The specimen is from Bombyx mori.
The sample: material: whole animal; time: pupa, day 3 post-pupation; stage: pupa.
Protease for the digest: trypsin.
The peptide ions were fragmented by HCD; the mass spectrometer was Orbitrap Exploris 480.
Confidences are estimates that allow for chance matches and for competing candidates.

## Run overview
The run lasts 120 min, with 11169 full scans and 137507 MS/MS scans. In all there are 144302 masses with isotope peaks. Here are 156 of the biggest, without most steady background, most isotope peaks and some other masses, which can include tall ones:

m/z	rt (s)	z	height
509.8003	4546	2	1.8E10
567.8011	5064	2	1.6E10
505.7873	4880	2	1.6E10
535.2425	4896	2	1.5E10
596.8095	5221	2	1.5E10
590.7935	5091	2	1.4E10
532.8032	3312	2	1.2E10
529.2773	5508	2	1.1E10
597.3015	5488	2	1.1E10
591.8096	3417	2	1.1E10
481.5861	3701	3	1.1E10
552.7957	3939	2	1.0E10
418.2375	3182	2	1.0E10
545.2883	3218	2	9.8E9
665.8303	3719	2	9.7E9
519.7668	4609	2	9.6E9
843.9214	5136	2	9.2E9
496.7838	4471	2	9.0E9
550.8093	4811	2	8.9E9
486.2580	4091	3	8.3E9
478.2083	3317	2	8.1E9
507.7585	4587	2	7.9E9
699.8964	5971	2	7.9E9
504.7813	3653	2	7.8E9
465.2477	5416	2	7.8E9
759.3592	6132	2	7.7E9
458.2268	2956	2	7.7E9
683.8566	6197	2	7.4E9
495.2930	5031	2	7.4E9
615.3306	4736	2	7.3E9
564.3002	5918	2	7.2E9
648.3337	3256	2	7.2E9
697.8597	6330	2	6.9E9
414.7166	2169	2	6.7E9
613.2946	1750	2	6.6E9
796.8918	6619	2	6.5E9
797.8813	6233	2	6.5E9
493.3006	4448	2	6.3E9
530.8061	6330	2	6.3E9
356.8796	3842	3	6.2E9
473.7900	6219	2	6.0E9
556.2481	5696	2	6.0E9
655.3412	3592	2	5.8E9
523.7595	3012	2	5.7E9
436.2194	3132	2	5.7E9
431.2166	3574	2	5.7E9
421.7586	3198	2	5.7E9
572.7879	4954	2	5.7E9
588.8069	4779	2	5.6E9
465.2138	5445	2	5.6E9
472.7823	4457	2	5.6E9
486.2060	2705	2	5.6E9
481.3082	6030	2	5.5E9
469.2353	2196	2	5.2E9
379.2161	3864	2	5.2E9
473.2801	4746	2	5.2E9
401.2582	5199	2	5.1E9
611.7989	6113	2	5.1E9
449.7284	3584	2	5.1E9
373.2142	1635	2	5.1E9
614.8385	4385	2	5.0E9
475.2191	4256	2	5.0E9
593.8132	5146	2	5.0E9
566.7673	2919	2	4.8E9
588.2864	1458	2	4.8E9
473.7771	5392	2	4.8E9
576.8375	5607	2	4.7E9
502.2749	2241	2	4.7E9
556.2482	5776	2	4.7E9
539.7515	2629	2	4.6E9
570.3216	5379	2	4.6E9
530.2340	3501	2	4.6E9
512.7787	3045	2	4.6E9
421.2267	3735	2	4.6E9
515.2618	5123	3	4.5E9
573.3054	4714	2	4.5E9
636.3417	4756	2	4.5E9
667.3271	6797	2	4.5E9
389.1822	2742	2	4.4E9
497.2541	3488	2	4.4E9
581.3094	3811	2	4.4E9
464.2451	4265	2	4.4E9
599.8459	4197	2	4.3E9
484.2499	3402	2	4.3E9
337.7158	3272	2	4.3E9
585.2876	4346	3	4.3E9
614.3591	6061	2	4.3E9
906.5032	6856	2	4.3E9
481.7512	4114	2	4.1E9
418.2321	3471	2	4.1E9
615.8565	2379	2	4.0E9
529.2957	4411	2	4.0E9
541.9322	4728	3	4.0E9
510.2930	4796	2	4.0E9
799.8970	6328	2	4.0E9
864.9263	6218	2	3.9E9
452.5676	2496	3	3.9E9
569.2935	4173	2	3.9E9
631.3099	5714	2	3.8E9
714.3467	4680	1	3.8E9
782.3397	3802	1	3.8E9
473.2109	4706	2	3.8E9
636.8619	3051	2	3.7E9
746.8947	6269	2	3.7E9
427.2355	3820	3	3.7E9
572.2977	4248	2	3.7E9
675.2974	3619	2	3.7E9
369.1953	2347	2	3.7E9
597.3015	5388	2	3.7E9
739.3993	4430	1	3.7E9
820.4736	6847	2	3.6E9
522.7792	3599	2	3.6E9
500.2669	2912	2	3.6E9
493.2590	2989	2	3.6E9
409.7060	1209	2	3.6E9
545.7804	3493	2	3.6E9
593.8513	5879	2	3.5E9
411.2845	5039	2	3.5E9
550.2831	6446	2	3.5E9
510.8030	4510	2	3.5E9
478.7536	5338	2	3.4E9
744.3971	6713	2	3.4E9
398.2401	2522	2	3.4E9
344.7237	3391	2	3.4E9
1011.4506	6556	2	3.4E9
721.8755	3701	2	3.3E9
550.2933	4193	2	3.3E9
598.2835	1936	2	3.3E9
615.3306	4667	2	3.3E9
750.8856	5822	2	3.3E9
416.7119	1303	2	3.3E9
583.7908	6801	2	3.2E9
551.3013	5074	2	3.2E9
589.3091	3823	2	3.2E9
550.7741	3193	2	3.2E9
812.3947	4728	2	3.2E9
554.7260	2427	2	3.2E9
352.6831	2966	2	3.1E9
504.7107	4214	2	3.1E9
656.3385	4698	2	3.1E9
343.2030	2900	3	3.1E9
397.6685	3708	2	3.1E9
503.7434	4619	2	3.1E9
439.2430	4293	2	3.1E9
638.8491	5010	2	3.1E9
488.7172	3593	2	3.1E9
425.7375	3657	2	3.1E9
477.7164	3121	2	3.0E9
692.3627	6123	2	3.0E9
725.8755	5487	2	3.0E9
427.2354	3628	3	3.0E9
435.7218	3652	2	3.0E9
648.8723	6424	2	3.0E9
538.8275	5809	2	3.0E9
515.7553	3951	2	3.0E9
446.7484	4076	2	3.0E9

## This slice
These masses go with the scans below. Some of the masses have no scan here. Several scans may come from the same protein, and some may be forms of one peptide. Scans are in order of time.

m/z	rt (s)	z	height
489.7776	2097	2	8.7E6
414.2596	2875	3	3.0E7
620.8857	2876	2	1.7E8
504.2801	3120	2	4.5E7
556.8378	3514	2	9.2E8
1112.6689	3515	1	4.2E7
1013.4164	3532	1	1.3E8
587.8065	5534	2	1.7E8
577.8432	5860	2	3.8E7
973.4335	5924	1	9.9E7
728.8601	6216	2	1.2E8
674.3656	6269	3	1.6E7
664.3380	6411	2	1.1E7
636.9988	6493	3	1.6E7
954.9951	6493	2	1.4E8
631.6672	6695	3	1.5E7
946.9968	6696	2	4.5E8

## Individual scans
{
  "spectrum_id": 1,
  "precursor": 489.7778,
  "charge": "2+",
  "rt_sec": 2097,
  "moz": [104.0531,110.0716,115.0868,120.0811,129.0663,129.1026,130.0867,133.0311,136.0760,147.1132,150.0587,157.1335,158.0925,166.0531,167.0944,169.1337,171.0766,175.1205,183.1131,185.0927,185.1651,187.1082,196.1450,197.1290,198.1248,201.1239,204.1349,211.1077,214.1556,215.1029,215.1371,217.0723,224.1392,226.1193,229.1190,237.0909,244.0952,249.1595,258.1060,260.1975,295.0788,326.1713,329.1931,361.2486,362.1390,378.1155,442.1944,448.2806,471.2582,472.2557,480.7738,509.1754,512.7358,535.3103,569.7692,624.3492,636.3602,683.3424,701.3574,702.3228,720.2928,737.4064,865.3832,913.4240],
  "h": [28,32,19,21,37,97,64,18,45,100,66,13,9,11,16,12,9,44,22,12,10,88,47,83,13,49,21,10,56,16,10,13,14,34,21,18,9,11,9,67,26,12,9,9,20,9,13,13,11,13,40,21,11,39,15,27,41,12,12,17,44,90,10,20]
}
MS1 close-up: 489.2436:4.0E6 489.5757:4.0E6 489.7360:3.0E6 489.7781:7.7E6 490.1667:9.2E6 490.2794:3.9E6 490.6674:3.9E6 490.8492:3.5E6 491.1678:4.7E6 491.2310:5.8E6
Plausible peptides:
#1 QITTSSTLK 99%
Protein: Protein unzipped (A0A8R2ATJ1)
Peak annotations: 129.1026 -> y1-H2O, 130.0867 -> y1-NH3, 147.1132 -> y1, 214.1556 -> a2, 224.1392 -> b2-H2O, 260.1975 -> y2, 326.1713 -> b3-NH3, 361.2486 -> y3, 448.2806 -> y4, 480.7738 -> prec-H2O(2+), 535.3103 -> y5, 636.3602 -> y6, 737.4064 -> y7

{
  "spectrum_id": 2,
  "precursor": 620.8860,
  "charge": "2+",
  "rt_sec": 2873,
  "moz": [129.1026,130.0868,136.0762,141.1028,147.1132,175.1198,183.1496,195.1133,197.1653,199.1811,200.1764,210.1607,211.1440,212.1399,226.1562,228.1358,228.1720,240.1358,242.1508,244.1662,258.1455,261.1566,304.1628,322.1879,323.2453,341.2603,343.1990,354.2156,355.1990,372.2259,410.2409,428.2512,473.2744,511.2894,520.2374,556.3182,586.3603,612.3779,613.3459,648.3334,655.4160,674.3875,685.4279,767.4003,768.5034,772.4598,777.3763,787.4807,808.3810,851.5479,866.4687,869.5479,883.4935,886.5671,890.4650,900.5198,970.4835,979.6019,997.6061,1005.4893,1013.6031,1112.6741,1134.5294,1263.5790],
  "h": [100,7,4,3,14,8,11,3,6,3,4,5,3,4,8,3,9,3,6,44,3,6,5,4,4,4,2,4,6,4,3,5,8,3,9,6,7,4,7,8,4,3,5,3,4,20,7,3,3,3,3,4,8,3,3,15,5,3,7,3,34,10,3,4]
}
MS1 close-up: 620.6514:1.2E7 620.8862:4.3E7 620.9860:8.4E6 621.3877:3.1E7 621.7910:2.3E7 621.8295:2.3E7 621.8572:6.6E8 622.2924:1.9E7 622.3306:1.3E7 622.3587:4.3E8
Plausible peptides:
#1 KVLQSVLTQPK 99%
Protein: glutathione transferase (692631, Q7Z1E3)
Peak annotations: 129.1026 -> y1-H2O, 130.0868 -> y1-NH3, 147.1132 -> y1, 200.1764 -> a2, 210.1607 -> b2-H2O, 211.1440 -> b2-NH3, 226.1562 -> y2-H2O, 228.1720 -> b2, 242.1508 -> int LQ, 244.1662 -> y2, 323.2453 -> b3-H2O, 341.2603 -> b3, 343.1990 -> int LTQ, 354.2156 -> y3-H2O, 355.1990 -> y3-NH3, 372.2259 -> y3, 428.2512 -> int VLQS, 473.2744 -> y4, 586.3603 -> y5, 612.3779 -> prec-NH3(2+), 655.4160 -> b6, 685.4279 -> y6, 768.5034 -> b7, 772.4598 -> y7, 869.5479 -> b8, 883.4935 -> y8-NH3, 900.5198 -> y8, 979.6019 -> b9-H2O, 997.6061 -> b9, 1013.6031 -> y9, 1112.6741 -> y10
Likely co-fragmented peptide: KVQQIEEDLEKSEER/3 at m/z 620.65, with 175.1198 -> y1, 304.1628 -> y2, 520.2374 -> y4, 648.3334 -> y5, 777.3763 -> y6, 890.4650 -> y7, 970.4835 -> b8, 1005.4893 -> y8, 1134.5294 -> y9, 1263.5790 -> y10

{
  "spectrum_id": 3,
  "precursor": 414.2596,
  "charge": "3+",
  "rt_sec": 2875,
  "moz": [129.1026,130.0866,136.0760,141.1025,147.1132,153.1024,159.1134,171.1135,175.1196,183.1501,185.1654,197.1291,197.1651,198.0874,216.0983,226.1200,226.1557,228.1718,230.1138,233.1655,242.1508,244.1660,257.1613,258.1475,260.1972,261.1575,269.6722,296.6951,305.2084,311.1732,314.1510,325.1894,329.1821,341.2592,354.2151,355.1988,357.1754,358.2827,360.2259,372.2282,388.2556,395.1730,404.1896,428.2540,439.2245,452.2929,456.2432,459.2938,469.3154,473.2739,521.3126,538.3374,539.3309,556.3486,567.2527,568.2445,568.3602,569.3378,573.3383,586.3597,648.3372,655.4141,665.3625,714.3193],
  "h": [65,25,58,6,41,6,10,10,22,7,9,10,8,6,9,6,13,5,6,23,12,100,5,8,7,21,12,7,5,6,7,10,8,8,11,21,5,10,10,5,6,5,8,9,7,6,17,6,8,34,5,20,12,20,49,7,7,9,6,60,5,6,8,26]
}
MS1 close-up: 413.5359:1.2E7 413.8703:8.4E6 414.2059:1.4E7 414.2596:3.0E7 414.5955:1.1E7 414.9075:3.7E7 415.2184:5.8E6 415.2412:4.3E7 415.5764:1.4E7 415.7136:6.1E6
Same neutral mass as scan 2, at another charge and at about the same time. Shared peaks include that scan's b2, b3, b6, y1, y2, y3, y4 and y5.
Plausible peptides:
#1 KVLQSVLTQPK 99%
Protein: glutathione transferase (692631, Q7Z1E3)
Peak annotations: 129.1026 -> y1-H2O, 130.0866 -> y1-NH3, 147.1132 -> y1, 198.0874 -> int QS-H2O, 216.0983 -> int QS, 226.1200 -> int QP, 226.1557 -> b4-H2O(2+), 228.1718 -> b2, 230.1138 -> int TQ, 242.1508 -> int LQ, 244.1660 -> y2, 269.6722 -> b5-H2O(2+), 311.1732 -> int LQS-H2O, 329.1821 -> int LQS, 341.2592 -> b3, 354.2151 -> y3-H2O, 355.1988 -> y3-NH3, 372.2282 -> y3, 428.2540 -> int VLQS, 452.2929 -> b4-NH3, 456.2432 -> y4-NH3, 469.3154 -> b4, 473.2739 -> y4, 538.3374 -> b5-H2O, 556.3486 -> b5, 569.3378 -> y5-NH3, 586.3597 -> y5, 655.4141 -> b6

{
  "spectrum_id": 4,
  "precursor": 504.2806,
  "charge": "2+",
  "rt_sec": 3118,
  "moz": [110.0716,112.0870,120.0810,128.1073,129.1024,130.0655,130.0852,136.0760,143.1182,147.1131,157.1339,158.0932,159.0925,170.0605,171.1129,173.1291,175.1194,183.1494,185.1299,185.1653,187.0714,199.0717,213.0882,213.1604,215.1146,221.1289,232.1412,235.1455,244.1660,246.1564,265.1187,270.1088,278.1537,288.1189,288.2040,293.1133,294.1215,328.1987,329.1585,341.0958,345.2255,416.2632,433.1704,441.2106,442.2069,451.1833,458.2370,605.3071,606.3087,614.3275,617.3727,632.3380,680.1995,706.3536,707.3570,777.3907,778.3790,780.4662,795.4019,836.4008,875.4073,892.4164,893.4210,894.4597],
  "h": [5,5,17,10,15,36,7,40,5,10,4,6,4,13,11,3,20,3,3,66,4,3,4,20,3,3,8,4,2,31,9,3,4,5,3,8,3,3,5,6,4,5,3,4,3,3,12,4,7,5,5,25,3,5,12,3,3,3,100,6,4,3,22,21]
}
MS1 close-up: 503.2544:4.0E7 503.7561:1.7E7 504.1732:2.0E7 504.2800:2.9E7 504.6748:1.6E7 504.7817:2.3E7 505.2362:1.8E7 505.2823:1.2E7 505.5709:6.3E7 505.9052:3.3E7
Plausible peptides:
#1 IVYESAIGR 99%
Protein: Protein unzipped (A0A8R2ATJ1)
Peak annotations: 112.0870 -> imm R-NH3, 136.0760 -> imm Y, 157.1339 -> int AI-CO, 158.0932 -> y1-NH3, 175.1194 -> y1, 185.1299 -> int AI, 185.1653 -> a2, 213.1604 -> b2, 215.1146 -> y2-NH3, 232.1412 -> y2, 265.1187 -> int YE-CO, 270.1088 -> int ESA-H2O, 288.1189 -> int ESA, 293.1133 -> int YE, 328.1987 -> y3-NH3, 345.2255 -> y3, 416.2632 -> y4, 451.1833 -> int YESA, 614.3275 -> y6-H2O, 632.3380 -> y6, 777.3907 -> y7-H2O, 778.3790 -> y7-NH3, 795.4019 -> y7
Likely co-fragmented peptide: LGETFPDAR/2 at m/z 503.25, with 171.1129 -> b2, 246.1564 -> y2, 458.2370 -> y4, 605.3071 -> y5, 706.3536 -> y6, 892.4164 -> y8

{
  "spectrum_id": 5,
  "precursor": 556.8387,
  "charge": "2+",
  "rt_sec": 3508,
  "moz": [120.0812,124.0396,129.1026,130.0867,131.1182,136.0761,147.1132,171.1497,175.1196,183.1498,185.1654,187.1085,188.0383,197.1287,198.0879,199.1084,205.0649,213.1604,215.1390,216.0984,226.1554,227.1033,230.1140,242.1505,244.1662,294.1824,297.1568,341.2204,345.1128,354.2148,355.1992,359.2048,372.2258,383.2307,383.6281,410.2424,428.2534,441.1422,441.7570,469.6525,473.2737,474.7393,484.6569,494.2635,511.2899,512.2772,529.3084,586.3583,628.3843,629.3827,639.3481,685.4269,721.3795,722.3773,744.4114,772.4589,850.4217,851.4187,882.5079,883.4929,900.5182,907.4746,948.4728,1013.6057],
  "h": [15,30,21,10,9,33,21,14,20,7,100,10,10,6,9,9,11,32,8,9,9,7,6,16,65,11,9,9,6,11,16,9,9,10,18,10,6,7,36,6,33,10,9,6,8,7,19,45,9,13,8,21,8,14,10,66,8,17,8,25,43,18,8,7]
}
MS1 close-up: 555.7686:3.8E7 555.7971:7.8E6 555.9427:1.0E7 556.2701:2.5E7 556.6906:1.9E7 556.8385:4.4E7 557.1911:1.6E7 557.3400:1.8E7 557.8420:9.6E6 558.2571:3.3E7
Compared with scan 3, this peptide measures about 128.09 Da lighter. Recurring here: that scan's y1, y2, y3, y4 and y5. Moved by the same mass: scan 3's b3 to 213.1604 (b2 here), b4 to 341.2204 (b3 here), b5 to 428.2534 (b4 here).
Plausible peptides:
#1 VLQSVLTQPK 99%
Protein: glutathione transferase (692631, Q7Z1E3)
Peak annotations: 129.1026 -> y1-H2O, 130.0867 -> y1-NH3, 147.1132 -> y1, 185.1654 -> a2, 187.1085 -> int SV, 197.1287 -> int LT-H2O, 198.0879 -> int QS-H2O, 213.1604 -> b2, 215.1390 -> int LT, 216.0984 -> int QS, 226.1554 -> y2-H2O, 230.1140 -> int TQ, 242.1505 -> int LQ, 244.1662 -> y2, 341.2204 -> b3, 354.2148 -> y3-H2O, 355.1992 -> y3-NH3, 372.2258 -> y3, 410.2424 -> b4-H2O, 428.2534 -> b4, 441.7570 -> y8-H2O(2+), 473.2737 -> y4, 586.3583 -> y5, 685.4269 -> y6, 772.4589 -> y7, 882.5079 -> y8-H2O, 883.4929 -> y8-NH3, 900.5182 -> y8, 1013.6057 -> y9

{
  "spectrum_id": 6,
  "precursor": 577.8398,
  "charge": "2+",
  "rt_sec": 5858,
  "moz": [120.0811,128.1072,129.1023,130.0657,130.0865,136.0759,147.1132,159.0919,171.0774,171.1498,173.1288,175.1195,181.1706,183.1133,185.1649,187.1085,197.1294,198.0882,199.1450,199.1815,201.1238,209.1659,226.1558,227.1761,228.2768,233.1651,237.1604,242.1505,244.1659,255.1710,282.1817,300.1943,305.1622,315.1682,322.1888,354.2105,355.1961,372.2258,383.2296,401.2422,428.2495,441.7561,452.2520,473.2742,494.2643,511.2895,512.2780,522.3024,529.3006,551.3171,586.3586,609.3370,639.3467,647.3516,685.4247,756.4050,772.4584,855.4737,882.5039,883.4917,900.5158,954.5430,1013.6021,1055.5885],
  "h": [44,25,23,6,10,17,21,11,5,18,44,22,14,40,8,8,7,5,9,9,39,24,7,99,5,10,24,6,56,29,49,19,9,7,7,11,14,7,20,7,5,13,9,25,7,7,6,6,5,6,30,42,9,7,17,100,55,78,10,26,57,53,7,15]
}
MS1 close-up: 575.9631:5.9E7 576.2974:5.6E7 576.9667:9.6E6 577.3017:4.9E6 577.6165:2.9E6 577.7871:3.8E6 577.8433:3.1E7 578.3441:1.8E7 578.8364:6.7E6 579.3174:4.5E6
Against scan 5, the neutral mass is about 42.00 Da heavier. The peaks in common include that scan's y2, y3, y4, y5, y6, y7, y8 and y9. Shifted by that mass: that scan's b3 to 383.2296.
Plausible peptides:
#1 [+42.0106]-VLQSVLTQPK 85%
Protein: glutathione transferase (692631, Q7Z1E3)
Peak annotations: 129.1023 -> y1-H2O, 130.0865 -> y1-NH3, 147.1132 -> y1, 226.1558 -> y2-H2O, 227.1761 -> a2, 237.1604 -> b2-H2O, 244.1659 -> y2, 255.1710 -> b2, 282.1817 -> int SVL-H2O, 300.1943 -> int SVL, 315.1682 -> int QSV, 355.1961 -> y3-NH3, 372.2258 -> y3, 383.2296 -> b3, 401.2422 -> int SVLT, 428.2495 -> int LQSV, 441.7561 -> y8-H2O(2+), 452.2520 -> b4-H2O, 473.2742 -> y4, 551.3171 -> b5-H2O, 586.3586 -> y5, 685.4247 -> y6, 772.4584 -> y7, 882.5039 -> y8-H2O, 883.4917 -> y8-NH3, 900.5158 -> y8, 1013.6021 -> y9

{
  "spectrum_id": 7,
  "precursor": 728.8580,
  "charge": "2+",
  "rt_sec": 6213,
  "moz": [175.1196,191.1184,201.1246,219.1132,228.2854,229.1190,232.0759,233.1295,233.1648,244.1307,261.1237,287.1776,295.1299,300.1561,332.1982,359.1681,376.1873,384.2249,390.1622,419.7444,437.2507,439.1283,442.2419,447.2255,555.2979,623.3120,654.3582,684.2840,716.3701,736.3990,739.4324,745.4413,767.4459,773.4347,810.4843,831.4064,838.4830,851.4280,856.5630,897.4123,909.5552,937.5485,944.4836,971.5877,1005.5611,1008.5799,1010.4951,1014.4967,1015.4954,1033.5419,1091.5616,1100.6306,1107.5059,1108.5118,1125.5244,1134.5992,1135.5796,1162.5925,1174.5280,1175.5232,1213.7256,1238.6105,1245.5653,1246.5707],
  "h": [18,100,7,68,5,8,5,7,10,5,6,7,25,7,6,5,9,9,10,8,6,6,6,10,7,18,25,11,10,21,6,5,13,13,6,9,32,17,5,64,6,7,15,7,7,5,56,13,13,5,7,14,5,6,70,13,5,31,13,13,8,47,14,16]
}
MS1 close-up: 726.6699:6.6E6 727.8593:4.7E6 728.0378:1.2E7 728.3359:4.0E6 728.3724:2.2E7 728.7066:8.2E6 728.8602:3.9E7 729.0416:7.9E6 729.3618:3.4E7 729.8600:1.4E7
Plausible peptides:
#1 AFLDLGRPYEFE 99%
Protein: glutathione transferase (692631, Q7Z1E3)
Peak annotations: 191.1184 -> a2, 201.1246 -> int LD-CO, 219.1132 -> b2, 229.1190 -> int LD, 233.1295 -> int PY-CO, 261.1237 -> int PY, 295.1299 -> y2, 332.1982 -> b3, 376.1873 -> int FLD, 442.2419 -> int DLGR, 447.2255 -> b4, 684.2840 -> y5, 745.4413 -> a7, 773.4347 -> b7, 897.4123 -> y7, 1005.5611 -> a9, 1010.4951 -> y8, 1033.5419 -> b9, 1107.5059 -> y9-H2O, 1108.5118 -> y9-H2O 13C, 1125.5244 -> y9, 1134.5992 -> a10, 1162.5925 -> b10, 1238.6105 -> y10

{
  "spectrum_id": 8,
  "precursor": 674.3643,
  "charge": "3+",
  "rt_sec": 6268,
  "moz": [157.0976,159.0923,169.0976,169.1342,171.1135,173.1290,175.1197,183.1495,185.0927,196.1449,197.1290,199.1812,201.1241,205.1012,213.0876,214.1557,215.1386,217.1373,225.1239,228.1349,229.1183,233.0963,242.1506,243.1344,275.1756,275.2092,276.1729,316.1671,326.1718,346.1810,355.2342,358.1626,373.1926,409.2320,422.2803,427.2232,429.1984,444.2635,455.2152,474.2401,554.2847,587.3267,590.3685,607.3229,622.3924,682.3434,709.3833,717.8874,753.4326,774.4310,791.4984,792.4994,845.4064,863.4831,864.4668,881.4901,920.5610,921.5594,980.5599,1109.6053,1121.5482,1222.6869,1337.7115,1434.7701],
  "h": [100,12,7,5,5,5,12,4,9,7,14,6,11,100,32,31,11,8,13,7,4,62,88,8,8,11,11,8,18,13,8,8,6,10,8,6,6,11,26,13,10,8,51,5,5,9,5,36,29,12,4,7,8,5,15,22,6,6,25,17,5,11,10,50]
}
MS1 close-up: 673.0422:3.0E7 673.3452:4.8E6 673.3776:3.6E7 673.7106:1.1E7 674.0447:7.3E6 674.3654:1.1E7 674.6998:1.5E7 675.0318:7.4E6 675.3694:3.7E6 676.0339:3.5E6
Plausible peptides:
#1 TMLQIPDLEVQYPAFKK 99%
Protein: glutathione transferase (692631, Q7Z1E3)
Peak annotations: 169.0976 -> int PA, 185.0927 -> int PD-CO, 201.1241 -> int DL-CO, 205.1012 -> a2, 213.0876 -> int PD, 214.1557 -> int LQ-CO, 215.1386 -> int LE-CO, 225.1239 -> int LE-H2O, 228.1349 -> int VQ, 229.1183 -> int DL, 233.0963 -> b2, 242.1506 -> int LQ, 243.1344 -> int LE, 275.2092 -> y2, 276.1729 -> int FK, 316.1671 -> int PAF, 326.1718 -> int IPD, 346.1810 -> b3, 355.2342 -> int LQI, 358.1626 -> int DLE, 373.1926 -> int MLQ, 422.2803 -> y3, 444.2635 -> int PAFK, 455.2152 -> int PDLE, 474.2401 -> b4, 554.2847 -> int PDLEV, 587.3267 -> b5, 590.3685 -> y5, 682.3434 -> int PDLEVQ, 717.8874 -> y12(2+), 753.4326 -> y6, 774.4310 -> y13(2+), 864.4668 -> y7-NH3, 881.4901 -> y7, 980.5599 -> y8, 1109.6053 -> y9, 1222.6869 -> y10, 1337.7115 -> y11, 1434.7701 -> y12

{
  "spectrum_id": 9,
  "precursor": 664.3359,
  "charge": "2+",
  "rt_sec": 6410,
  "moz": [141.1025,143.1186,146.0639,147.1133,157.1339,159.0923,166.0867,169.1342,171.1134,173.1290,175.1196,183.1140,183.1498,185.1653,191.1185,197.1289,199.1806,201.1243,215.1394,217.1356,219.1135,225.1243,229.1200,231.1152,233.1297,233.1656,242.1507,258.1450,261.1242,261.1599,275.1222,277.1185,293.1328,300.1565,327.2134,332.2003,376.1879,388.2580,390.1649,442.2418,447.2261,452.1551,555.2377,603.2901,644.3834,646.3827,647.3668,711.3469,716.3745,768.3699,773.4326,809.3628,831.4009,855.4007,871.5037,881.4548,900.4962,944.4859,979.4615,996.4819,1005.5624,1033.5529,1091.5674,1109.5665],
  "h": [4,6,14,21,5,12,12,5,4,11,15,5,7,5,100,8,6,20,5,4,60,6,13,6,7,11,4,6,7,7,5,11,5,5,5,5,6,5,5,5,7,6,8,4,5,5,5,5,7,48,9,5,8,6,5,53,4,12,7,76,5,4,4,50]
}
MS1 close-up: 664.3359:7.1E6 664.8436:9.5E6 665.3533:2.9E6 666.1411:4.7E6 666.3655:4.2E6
Compared with scan 7, this peptide measures about 129.04 Da lighter. The peaks in common include that scan's b2, b3, b4, b7 and b9. Moved by the same mass: scan 7's y2 to 166.0867 (y1 here), y7 to 768.3699 (y6 here), y8 to 881.4548 (y7 here), y9 to 996.4819 (y8 here), y10 to 1109.5665 (y9 here).
Plausible peptides:
#1 AFLDLGRPYEF 99%
Protein: glutathione transferase (692631, Q7Z1E3)
Peak annotations: 143.1186 -> int LG-CO, 166.0867 -> y1, 171.1134 -> int LG, 191.1185 -> a2, 201.1243 -> int LD-CO, 219.1135 -> b2, 229.1200 -> int LD, 233.1297 -> int PY-CO, 233.1656 -> int FL-CO, 261.1242 -> int PY, 261.1599 -> int FL, 277.1185 -> y2-H2O, 327.2134 -> int LGR, 332.2003 -> b3, 376.1879 -> int FLD, 390.1649 -> int PYE, 442.2418 -> int DLGR, 447.2261 -> b4, 711.3469 -> y5, 768.3699 -> y6, 773.4326 -> b7, 881.4548 -> y7, 979.4615 -> y8-NH3, 996.4819 -> y8, 1033.5529 -> b9, 1109.5665 -> y9

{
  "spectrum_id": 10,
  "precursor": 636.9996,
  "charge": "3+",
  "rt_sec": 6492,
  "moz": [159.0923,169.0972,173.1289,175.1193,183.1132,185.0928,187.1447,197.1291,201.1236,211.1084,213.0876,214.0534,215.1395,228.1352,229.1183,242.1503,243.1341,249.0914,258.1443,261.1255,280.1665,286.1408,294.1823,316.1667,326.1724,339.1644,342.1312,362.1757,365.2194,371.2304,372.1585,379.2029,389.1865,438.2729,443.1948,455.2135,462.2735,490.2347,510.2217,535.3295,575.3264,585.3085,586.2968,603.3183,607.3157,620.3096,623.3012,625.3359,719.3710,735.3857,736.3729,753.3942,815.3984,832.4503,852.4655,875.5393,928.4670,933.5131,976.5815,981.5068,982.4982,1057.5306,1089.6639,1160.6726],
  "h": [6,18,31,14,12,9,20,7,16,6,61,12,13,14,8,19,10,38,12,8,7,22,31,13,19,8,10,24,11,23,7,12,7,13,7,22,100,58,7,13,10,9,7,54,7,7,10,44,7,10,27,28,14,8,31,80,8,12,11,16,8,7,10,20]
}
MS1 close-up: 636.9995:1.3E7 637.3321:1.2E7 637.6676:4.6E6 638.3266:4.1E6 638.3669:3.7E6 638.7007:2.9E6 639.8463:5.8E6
Plausible peptides:
#1 TM[+15.9949]LQIPDLEVQYPAFK 99%
Protein: glutathione transferase (692631, Q7Z1E3)
Peak annotations: 169.0972 -> int PA, 183.1132 -> y3(2+), 185.0928 -> b2-CH4SO, 201.1236 -> int DL-CO, 213.0876 -> int PD, 215.1395 -> int LE-CO, 228.1352 -> int VQ, 229.1183 -> int DL, 242.1503 -> int LQ, 243.1341 -> int LE, 249.0914 -> b2, 261.1255 -> int M[+15.9949]L, 294.1823 -> y2, 316.1667 -> int PAF, 326.1724 -> int IPD, 362.1757 -> b3, 365.2194 -> y3, 389.1865 -> int M[+15.9949]LQ, 455.2135 -> int PDLE, 462.2735 -> y4, 490.2347 -> b4, 575.3264 -> a5, 585.3085 -> b5-H2O, 586.2968 -> b5-NH3, 603.3183 -> b5, 625.3359 -> y5, 736.3729 -> y6-NH3, 753.3942 -> y6, 815.3984 -> b7, 852.4655 -> y7, 981.5068 -> y8, 1057.5306 -> b9

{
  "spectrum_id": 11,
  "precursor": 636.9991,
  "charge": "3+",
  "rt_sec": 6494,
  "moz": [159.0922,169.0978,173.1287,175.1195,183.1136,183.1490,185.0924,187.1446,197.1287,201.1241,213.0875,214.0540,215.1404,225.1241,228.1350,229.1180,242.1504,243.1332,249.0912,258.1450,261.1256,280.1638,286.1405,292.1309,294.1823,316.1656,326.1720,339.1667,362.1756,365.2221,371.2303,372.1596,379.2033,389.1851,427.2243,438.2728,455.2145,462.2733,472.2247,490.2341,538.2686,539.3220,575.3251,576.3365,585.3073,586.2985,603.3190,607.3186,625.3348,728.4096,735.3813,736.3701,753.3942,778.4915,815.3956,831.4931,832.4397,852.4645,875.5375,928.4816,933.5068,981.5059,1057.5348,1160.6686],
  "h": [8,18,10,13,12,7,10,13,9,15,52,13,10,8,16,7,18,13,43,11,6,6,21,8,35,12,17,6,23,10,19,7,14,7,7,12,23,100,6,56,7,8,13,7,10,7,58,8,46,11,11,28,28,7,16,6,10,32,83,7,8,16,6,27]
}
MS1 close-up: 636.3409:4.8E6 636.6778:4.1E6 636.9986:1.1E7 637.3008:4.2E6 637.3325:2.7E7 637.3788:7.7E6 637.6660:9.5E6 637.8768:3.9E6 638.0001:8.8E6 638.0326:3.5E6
Same precursor as scan 10 and at about the same time. Shared peaks include that scan's y2, y3, y3(2+), y4, y5, y6, y7 and y8.
Plausible peptides:
#1 TM[+15.9949]LQIPDLEVQYPAFK 99%
Protein: glutathione transferase (692631, Q7Z1E3)
Peak annotations: 169.0978 -> int PA, 183.1136 -> y3(2+), 185.0924 -> b2-CH4SO, 201.1241 -> int DL-CO, 213.0875 -> int PD, 215.1404 -> int LE-CO, 225.1241 -> int LE-H2O, 228.1350 -> int VQ, 229.1180 -> int DL, 242.1504 -> int LQ, 243.1332 -> int LE, 249.0912 -> b2, 261.1256 -> int M[+15.9949]L, 292.1309 -> int QY, 294.1823 -> y2, 316.1656 -> int PAF, 326.1720 -> int IPD, 362.1756 -> b3, 365.2221 -> y3, 389.1851 -> int M[+15.9949]LQ, 455.2145 -> int PDLE, 462.2733 -> y4, 472.2247 -> b4-H2O, 490.2341 -> b4, 539.3220 -> b5-CH4SO, 575.3251 -> a5, 585.3073 -> b5-H2O, 586.2985 -> b5-NH3, 603.3190 -> b5, 625.3348 -> y5, 736.3701 -> y6-NH3, 753.3942 -> y6, 815.3956 -> b7, 852.4645 -> y7, 928.4816 -> b8, 981.5059 -> y8, 1057.5348 -> b9

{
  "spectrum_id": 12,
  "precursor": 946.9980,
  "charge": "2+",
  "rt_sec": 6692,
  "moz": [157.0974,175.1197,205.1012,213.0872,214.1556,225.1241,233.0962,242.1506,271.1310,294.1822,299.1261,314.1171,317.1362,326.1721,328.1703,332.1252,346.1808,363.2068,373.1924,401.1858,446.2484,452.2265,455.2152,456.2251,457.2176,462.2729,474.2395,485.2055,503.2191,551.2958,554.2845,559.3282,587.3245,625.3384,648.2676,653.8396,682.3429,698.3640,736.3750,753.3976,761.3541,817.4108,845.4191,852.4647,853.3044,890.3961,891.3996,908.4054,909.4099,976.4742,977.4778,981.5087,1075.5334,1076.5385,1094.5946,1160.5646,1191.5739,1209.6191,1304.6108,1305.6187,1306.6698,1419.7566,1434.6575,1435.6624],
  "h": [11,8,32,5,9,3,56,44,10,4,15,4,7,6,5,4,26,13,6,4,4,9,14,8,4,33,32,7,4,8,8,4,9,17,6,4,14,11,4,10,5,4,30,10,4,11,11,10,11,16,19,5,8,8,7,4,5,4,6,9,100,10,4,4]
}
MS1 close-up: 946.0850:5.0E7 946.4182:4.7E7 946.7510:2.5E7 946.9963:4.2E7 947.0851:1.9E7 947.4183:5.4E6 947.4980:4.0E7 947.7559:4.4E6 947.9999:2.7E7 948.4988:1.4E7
Compared with scan 11, the neutral mass is about 15.99 Da lighter. Recurring here: that scan's y2, y4, y5, y6, y7 and y8. Moved by the same mass: scan 11's b2 to 233.0962, b3 to 346.1808, b4 to 474.2395, b5 to 587.3245.
Plausible peptides:
#1 TMLQIPDLEVQYPAFK 99%
Protein: glutathione transferase (692631, Q7Z1E3)
Peak annotations: 205.1012 -> a2, 213.0872 -> int PD, 214.1556 -> int LQ-CO, 233.0962 -> b2, 242.1506 -> int LQ, 294.1822 -> y2, 326.1721 -> int IPD, 328.1703 -> b3-H2O, 346.1808 -> b3, 373.1924 -> int MLQ, 446.2484 -> a4, 455.2152 -> int PDLE, 456.2251 -> b4-H2O, 457.2176 -> b4-NH3, 462.2729 -> y4, 474.2395 -> b4, 554.2845 -> int PDLEV, 559.3282 -> a5, 587.3245 -> b5, 625.3384 -> y5, 653.8396 -> y11(2+), 682.3429 -> int PDLEVQ, 736.3750 -> y6-NH3, 753.3976 -> y6, 852.4647 -> y7, 981.5087 -> y8, 1094.5946 -> y9, 1209.6191 -> y10, 1306.6698 -> y11, 1419.7566 -> y12

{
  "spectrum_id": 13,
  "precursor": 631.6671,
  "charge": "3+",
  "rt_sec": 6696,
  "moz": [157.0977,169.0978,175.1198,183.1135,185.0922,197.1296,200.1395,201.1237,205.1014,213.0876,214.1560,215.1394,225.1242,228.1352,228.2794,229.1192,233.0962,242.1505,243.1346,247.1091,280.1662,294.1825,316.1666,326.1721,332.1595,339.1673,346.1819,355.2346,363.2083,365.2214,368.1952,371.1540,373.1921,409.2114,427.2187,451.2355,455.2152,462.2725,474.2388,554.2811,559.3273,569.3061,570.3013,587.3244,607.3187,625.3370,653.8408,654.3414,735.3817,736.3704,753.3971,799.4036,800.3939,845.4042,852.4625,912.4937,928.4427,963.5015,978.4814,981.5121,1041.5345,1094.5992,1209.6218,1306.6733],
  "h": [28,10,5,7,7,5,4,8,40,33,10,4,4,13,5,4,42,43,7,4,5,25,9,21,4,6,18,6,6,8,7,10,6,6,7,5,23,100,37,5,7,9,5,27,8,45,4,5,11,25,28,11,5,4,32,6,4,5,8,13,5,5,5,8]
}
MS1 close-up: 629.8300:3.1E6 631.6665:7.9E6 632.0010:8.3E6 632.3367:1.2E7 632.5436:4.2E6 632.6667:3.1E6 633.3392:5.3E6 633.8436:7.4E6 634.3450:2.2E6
The same neutral mass as scan 12, at another charge and at about the same time. Shared peaks include scan 12's y5, y6, y7, y8, y9, y10, y11 and y11(2+).
Plausible peptides:
#1 TMLQIPDLEVQYPAFK 99%
Protein: glutathione transferase (692631, Q7Z1E3)
Peak annotations: 169.0978 -> int PA, 183.1135 -> y3(2+), 185.0922 -> int PD-CO, 200.1395 -> int VQ-CO, 201.1237 -> int DL-CO, 205.1014 -> a2, 213.0876 -> int PD, 214.1560 -> int LQ-CO, 215.1394 -> int LE-CO, 225.1242 -> int LE-H2O, 228.1352 -> int VQ, 229.1192 -> int DL, 233.0962 -> b2, 242.1505 -> int LQ, 243.1346 -> int LE, 294.1825 -> y2, 316.1666 -> int PAF, 326.1721 -> int IPD, 332.1595 -> int YPA, 346.1819 -> b3, 355.2346 -> int LQI, 365.2214 -> y3, 373.1921 -> int MLQ, 455.2152 -> int PDLE, 462.2725 -> y4, 474.2388 -> b4, 554.2811 -> int PDLEV, 559.3273 -> a5, 570.3013 -> b5-NH3, 587.3244 -> b5, 625.3370 -> y5, 653.8408 -> y11(2+), 654.3414 -> y11(2+) 13C, 736.3704 -> y6-NH3, 753.3971 -> y6, 799.4036 -> b7, 852.4625 -> y7, 912.4937 -> b8, 963.5015 -> y8-H2O, 981.5121 -> y8, 1041.5345 -> b9, 1094.5992 -> y9, 1209.6218 -> y10, 1306.6733 -> y11

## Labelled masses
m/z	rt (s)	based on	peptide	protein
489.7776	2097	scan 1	QITTSSTLK	Protein unzipped (A0A8R2ATJ1)
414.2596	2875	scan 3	KVLQSVLTQPK	glutathione transferase (Q7Z1E3)
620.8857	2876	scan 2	KVLQSVLTQPK	glutathione transferase (Q7Z1E3)
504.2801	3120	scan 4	IVYESAIGR	Protein unzipped (A0A8R2ATJ1)
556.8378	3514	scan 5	VLQSVLTQPK	glutathione transferase (Q7Z1E3)
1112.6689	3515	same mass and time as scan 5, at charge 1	VLQSVLTQPK	glutathione transferase (Q7Z1E3)
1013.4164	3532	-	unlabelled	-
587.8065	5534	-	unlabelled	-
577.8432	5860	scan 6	[+42.0106]-VLQSVLTQPK	glutathione transferase (Q7Z1E3)
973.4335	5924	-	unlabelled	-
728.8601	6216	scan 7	AFLDLGRPYEFE	glutathione transferase (Q7Z1E3)
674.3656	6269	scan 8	TMLQIPDLEVQYPAFKK	glutathione transferase (Q7Z1E3)
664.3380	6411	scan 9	AFLDLGRPYEF	glutathione transferase (Q7Z1E3)
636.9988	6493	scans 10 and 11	TM[+15.9949]LQIPDLEVQYPAFK	glutathione transferase (Q7Z1E3)
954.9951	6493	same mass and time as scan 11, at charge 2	TM[+15.9949]LQIPDLEVQYPAFK	glutathione transferase (Q7Z1E3)
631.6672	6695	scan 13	TMLQIPDLEVQYPAFK	glutathione transferase (Q7Z1E3)
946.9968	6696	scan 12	TMLQIPDLEVQYPAFK	glutathione transferase (Q7Z1E3)

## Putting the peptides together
- Scans 1 and 4: 2 peptides of Protein unzipped (A0A8R2ATJ1). These scans cover residues 38-46 and 157-165 of its 456 residues.
- Scans 2, 3, 5, 6, 7, 8, 9, 10, 11, 12 and 13: 6 peptides of glutathione transferase (692631, Q7Z1E3). These scans cover residues 165-191 and 194-205 of its 206 residues.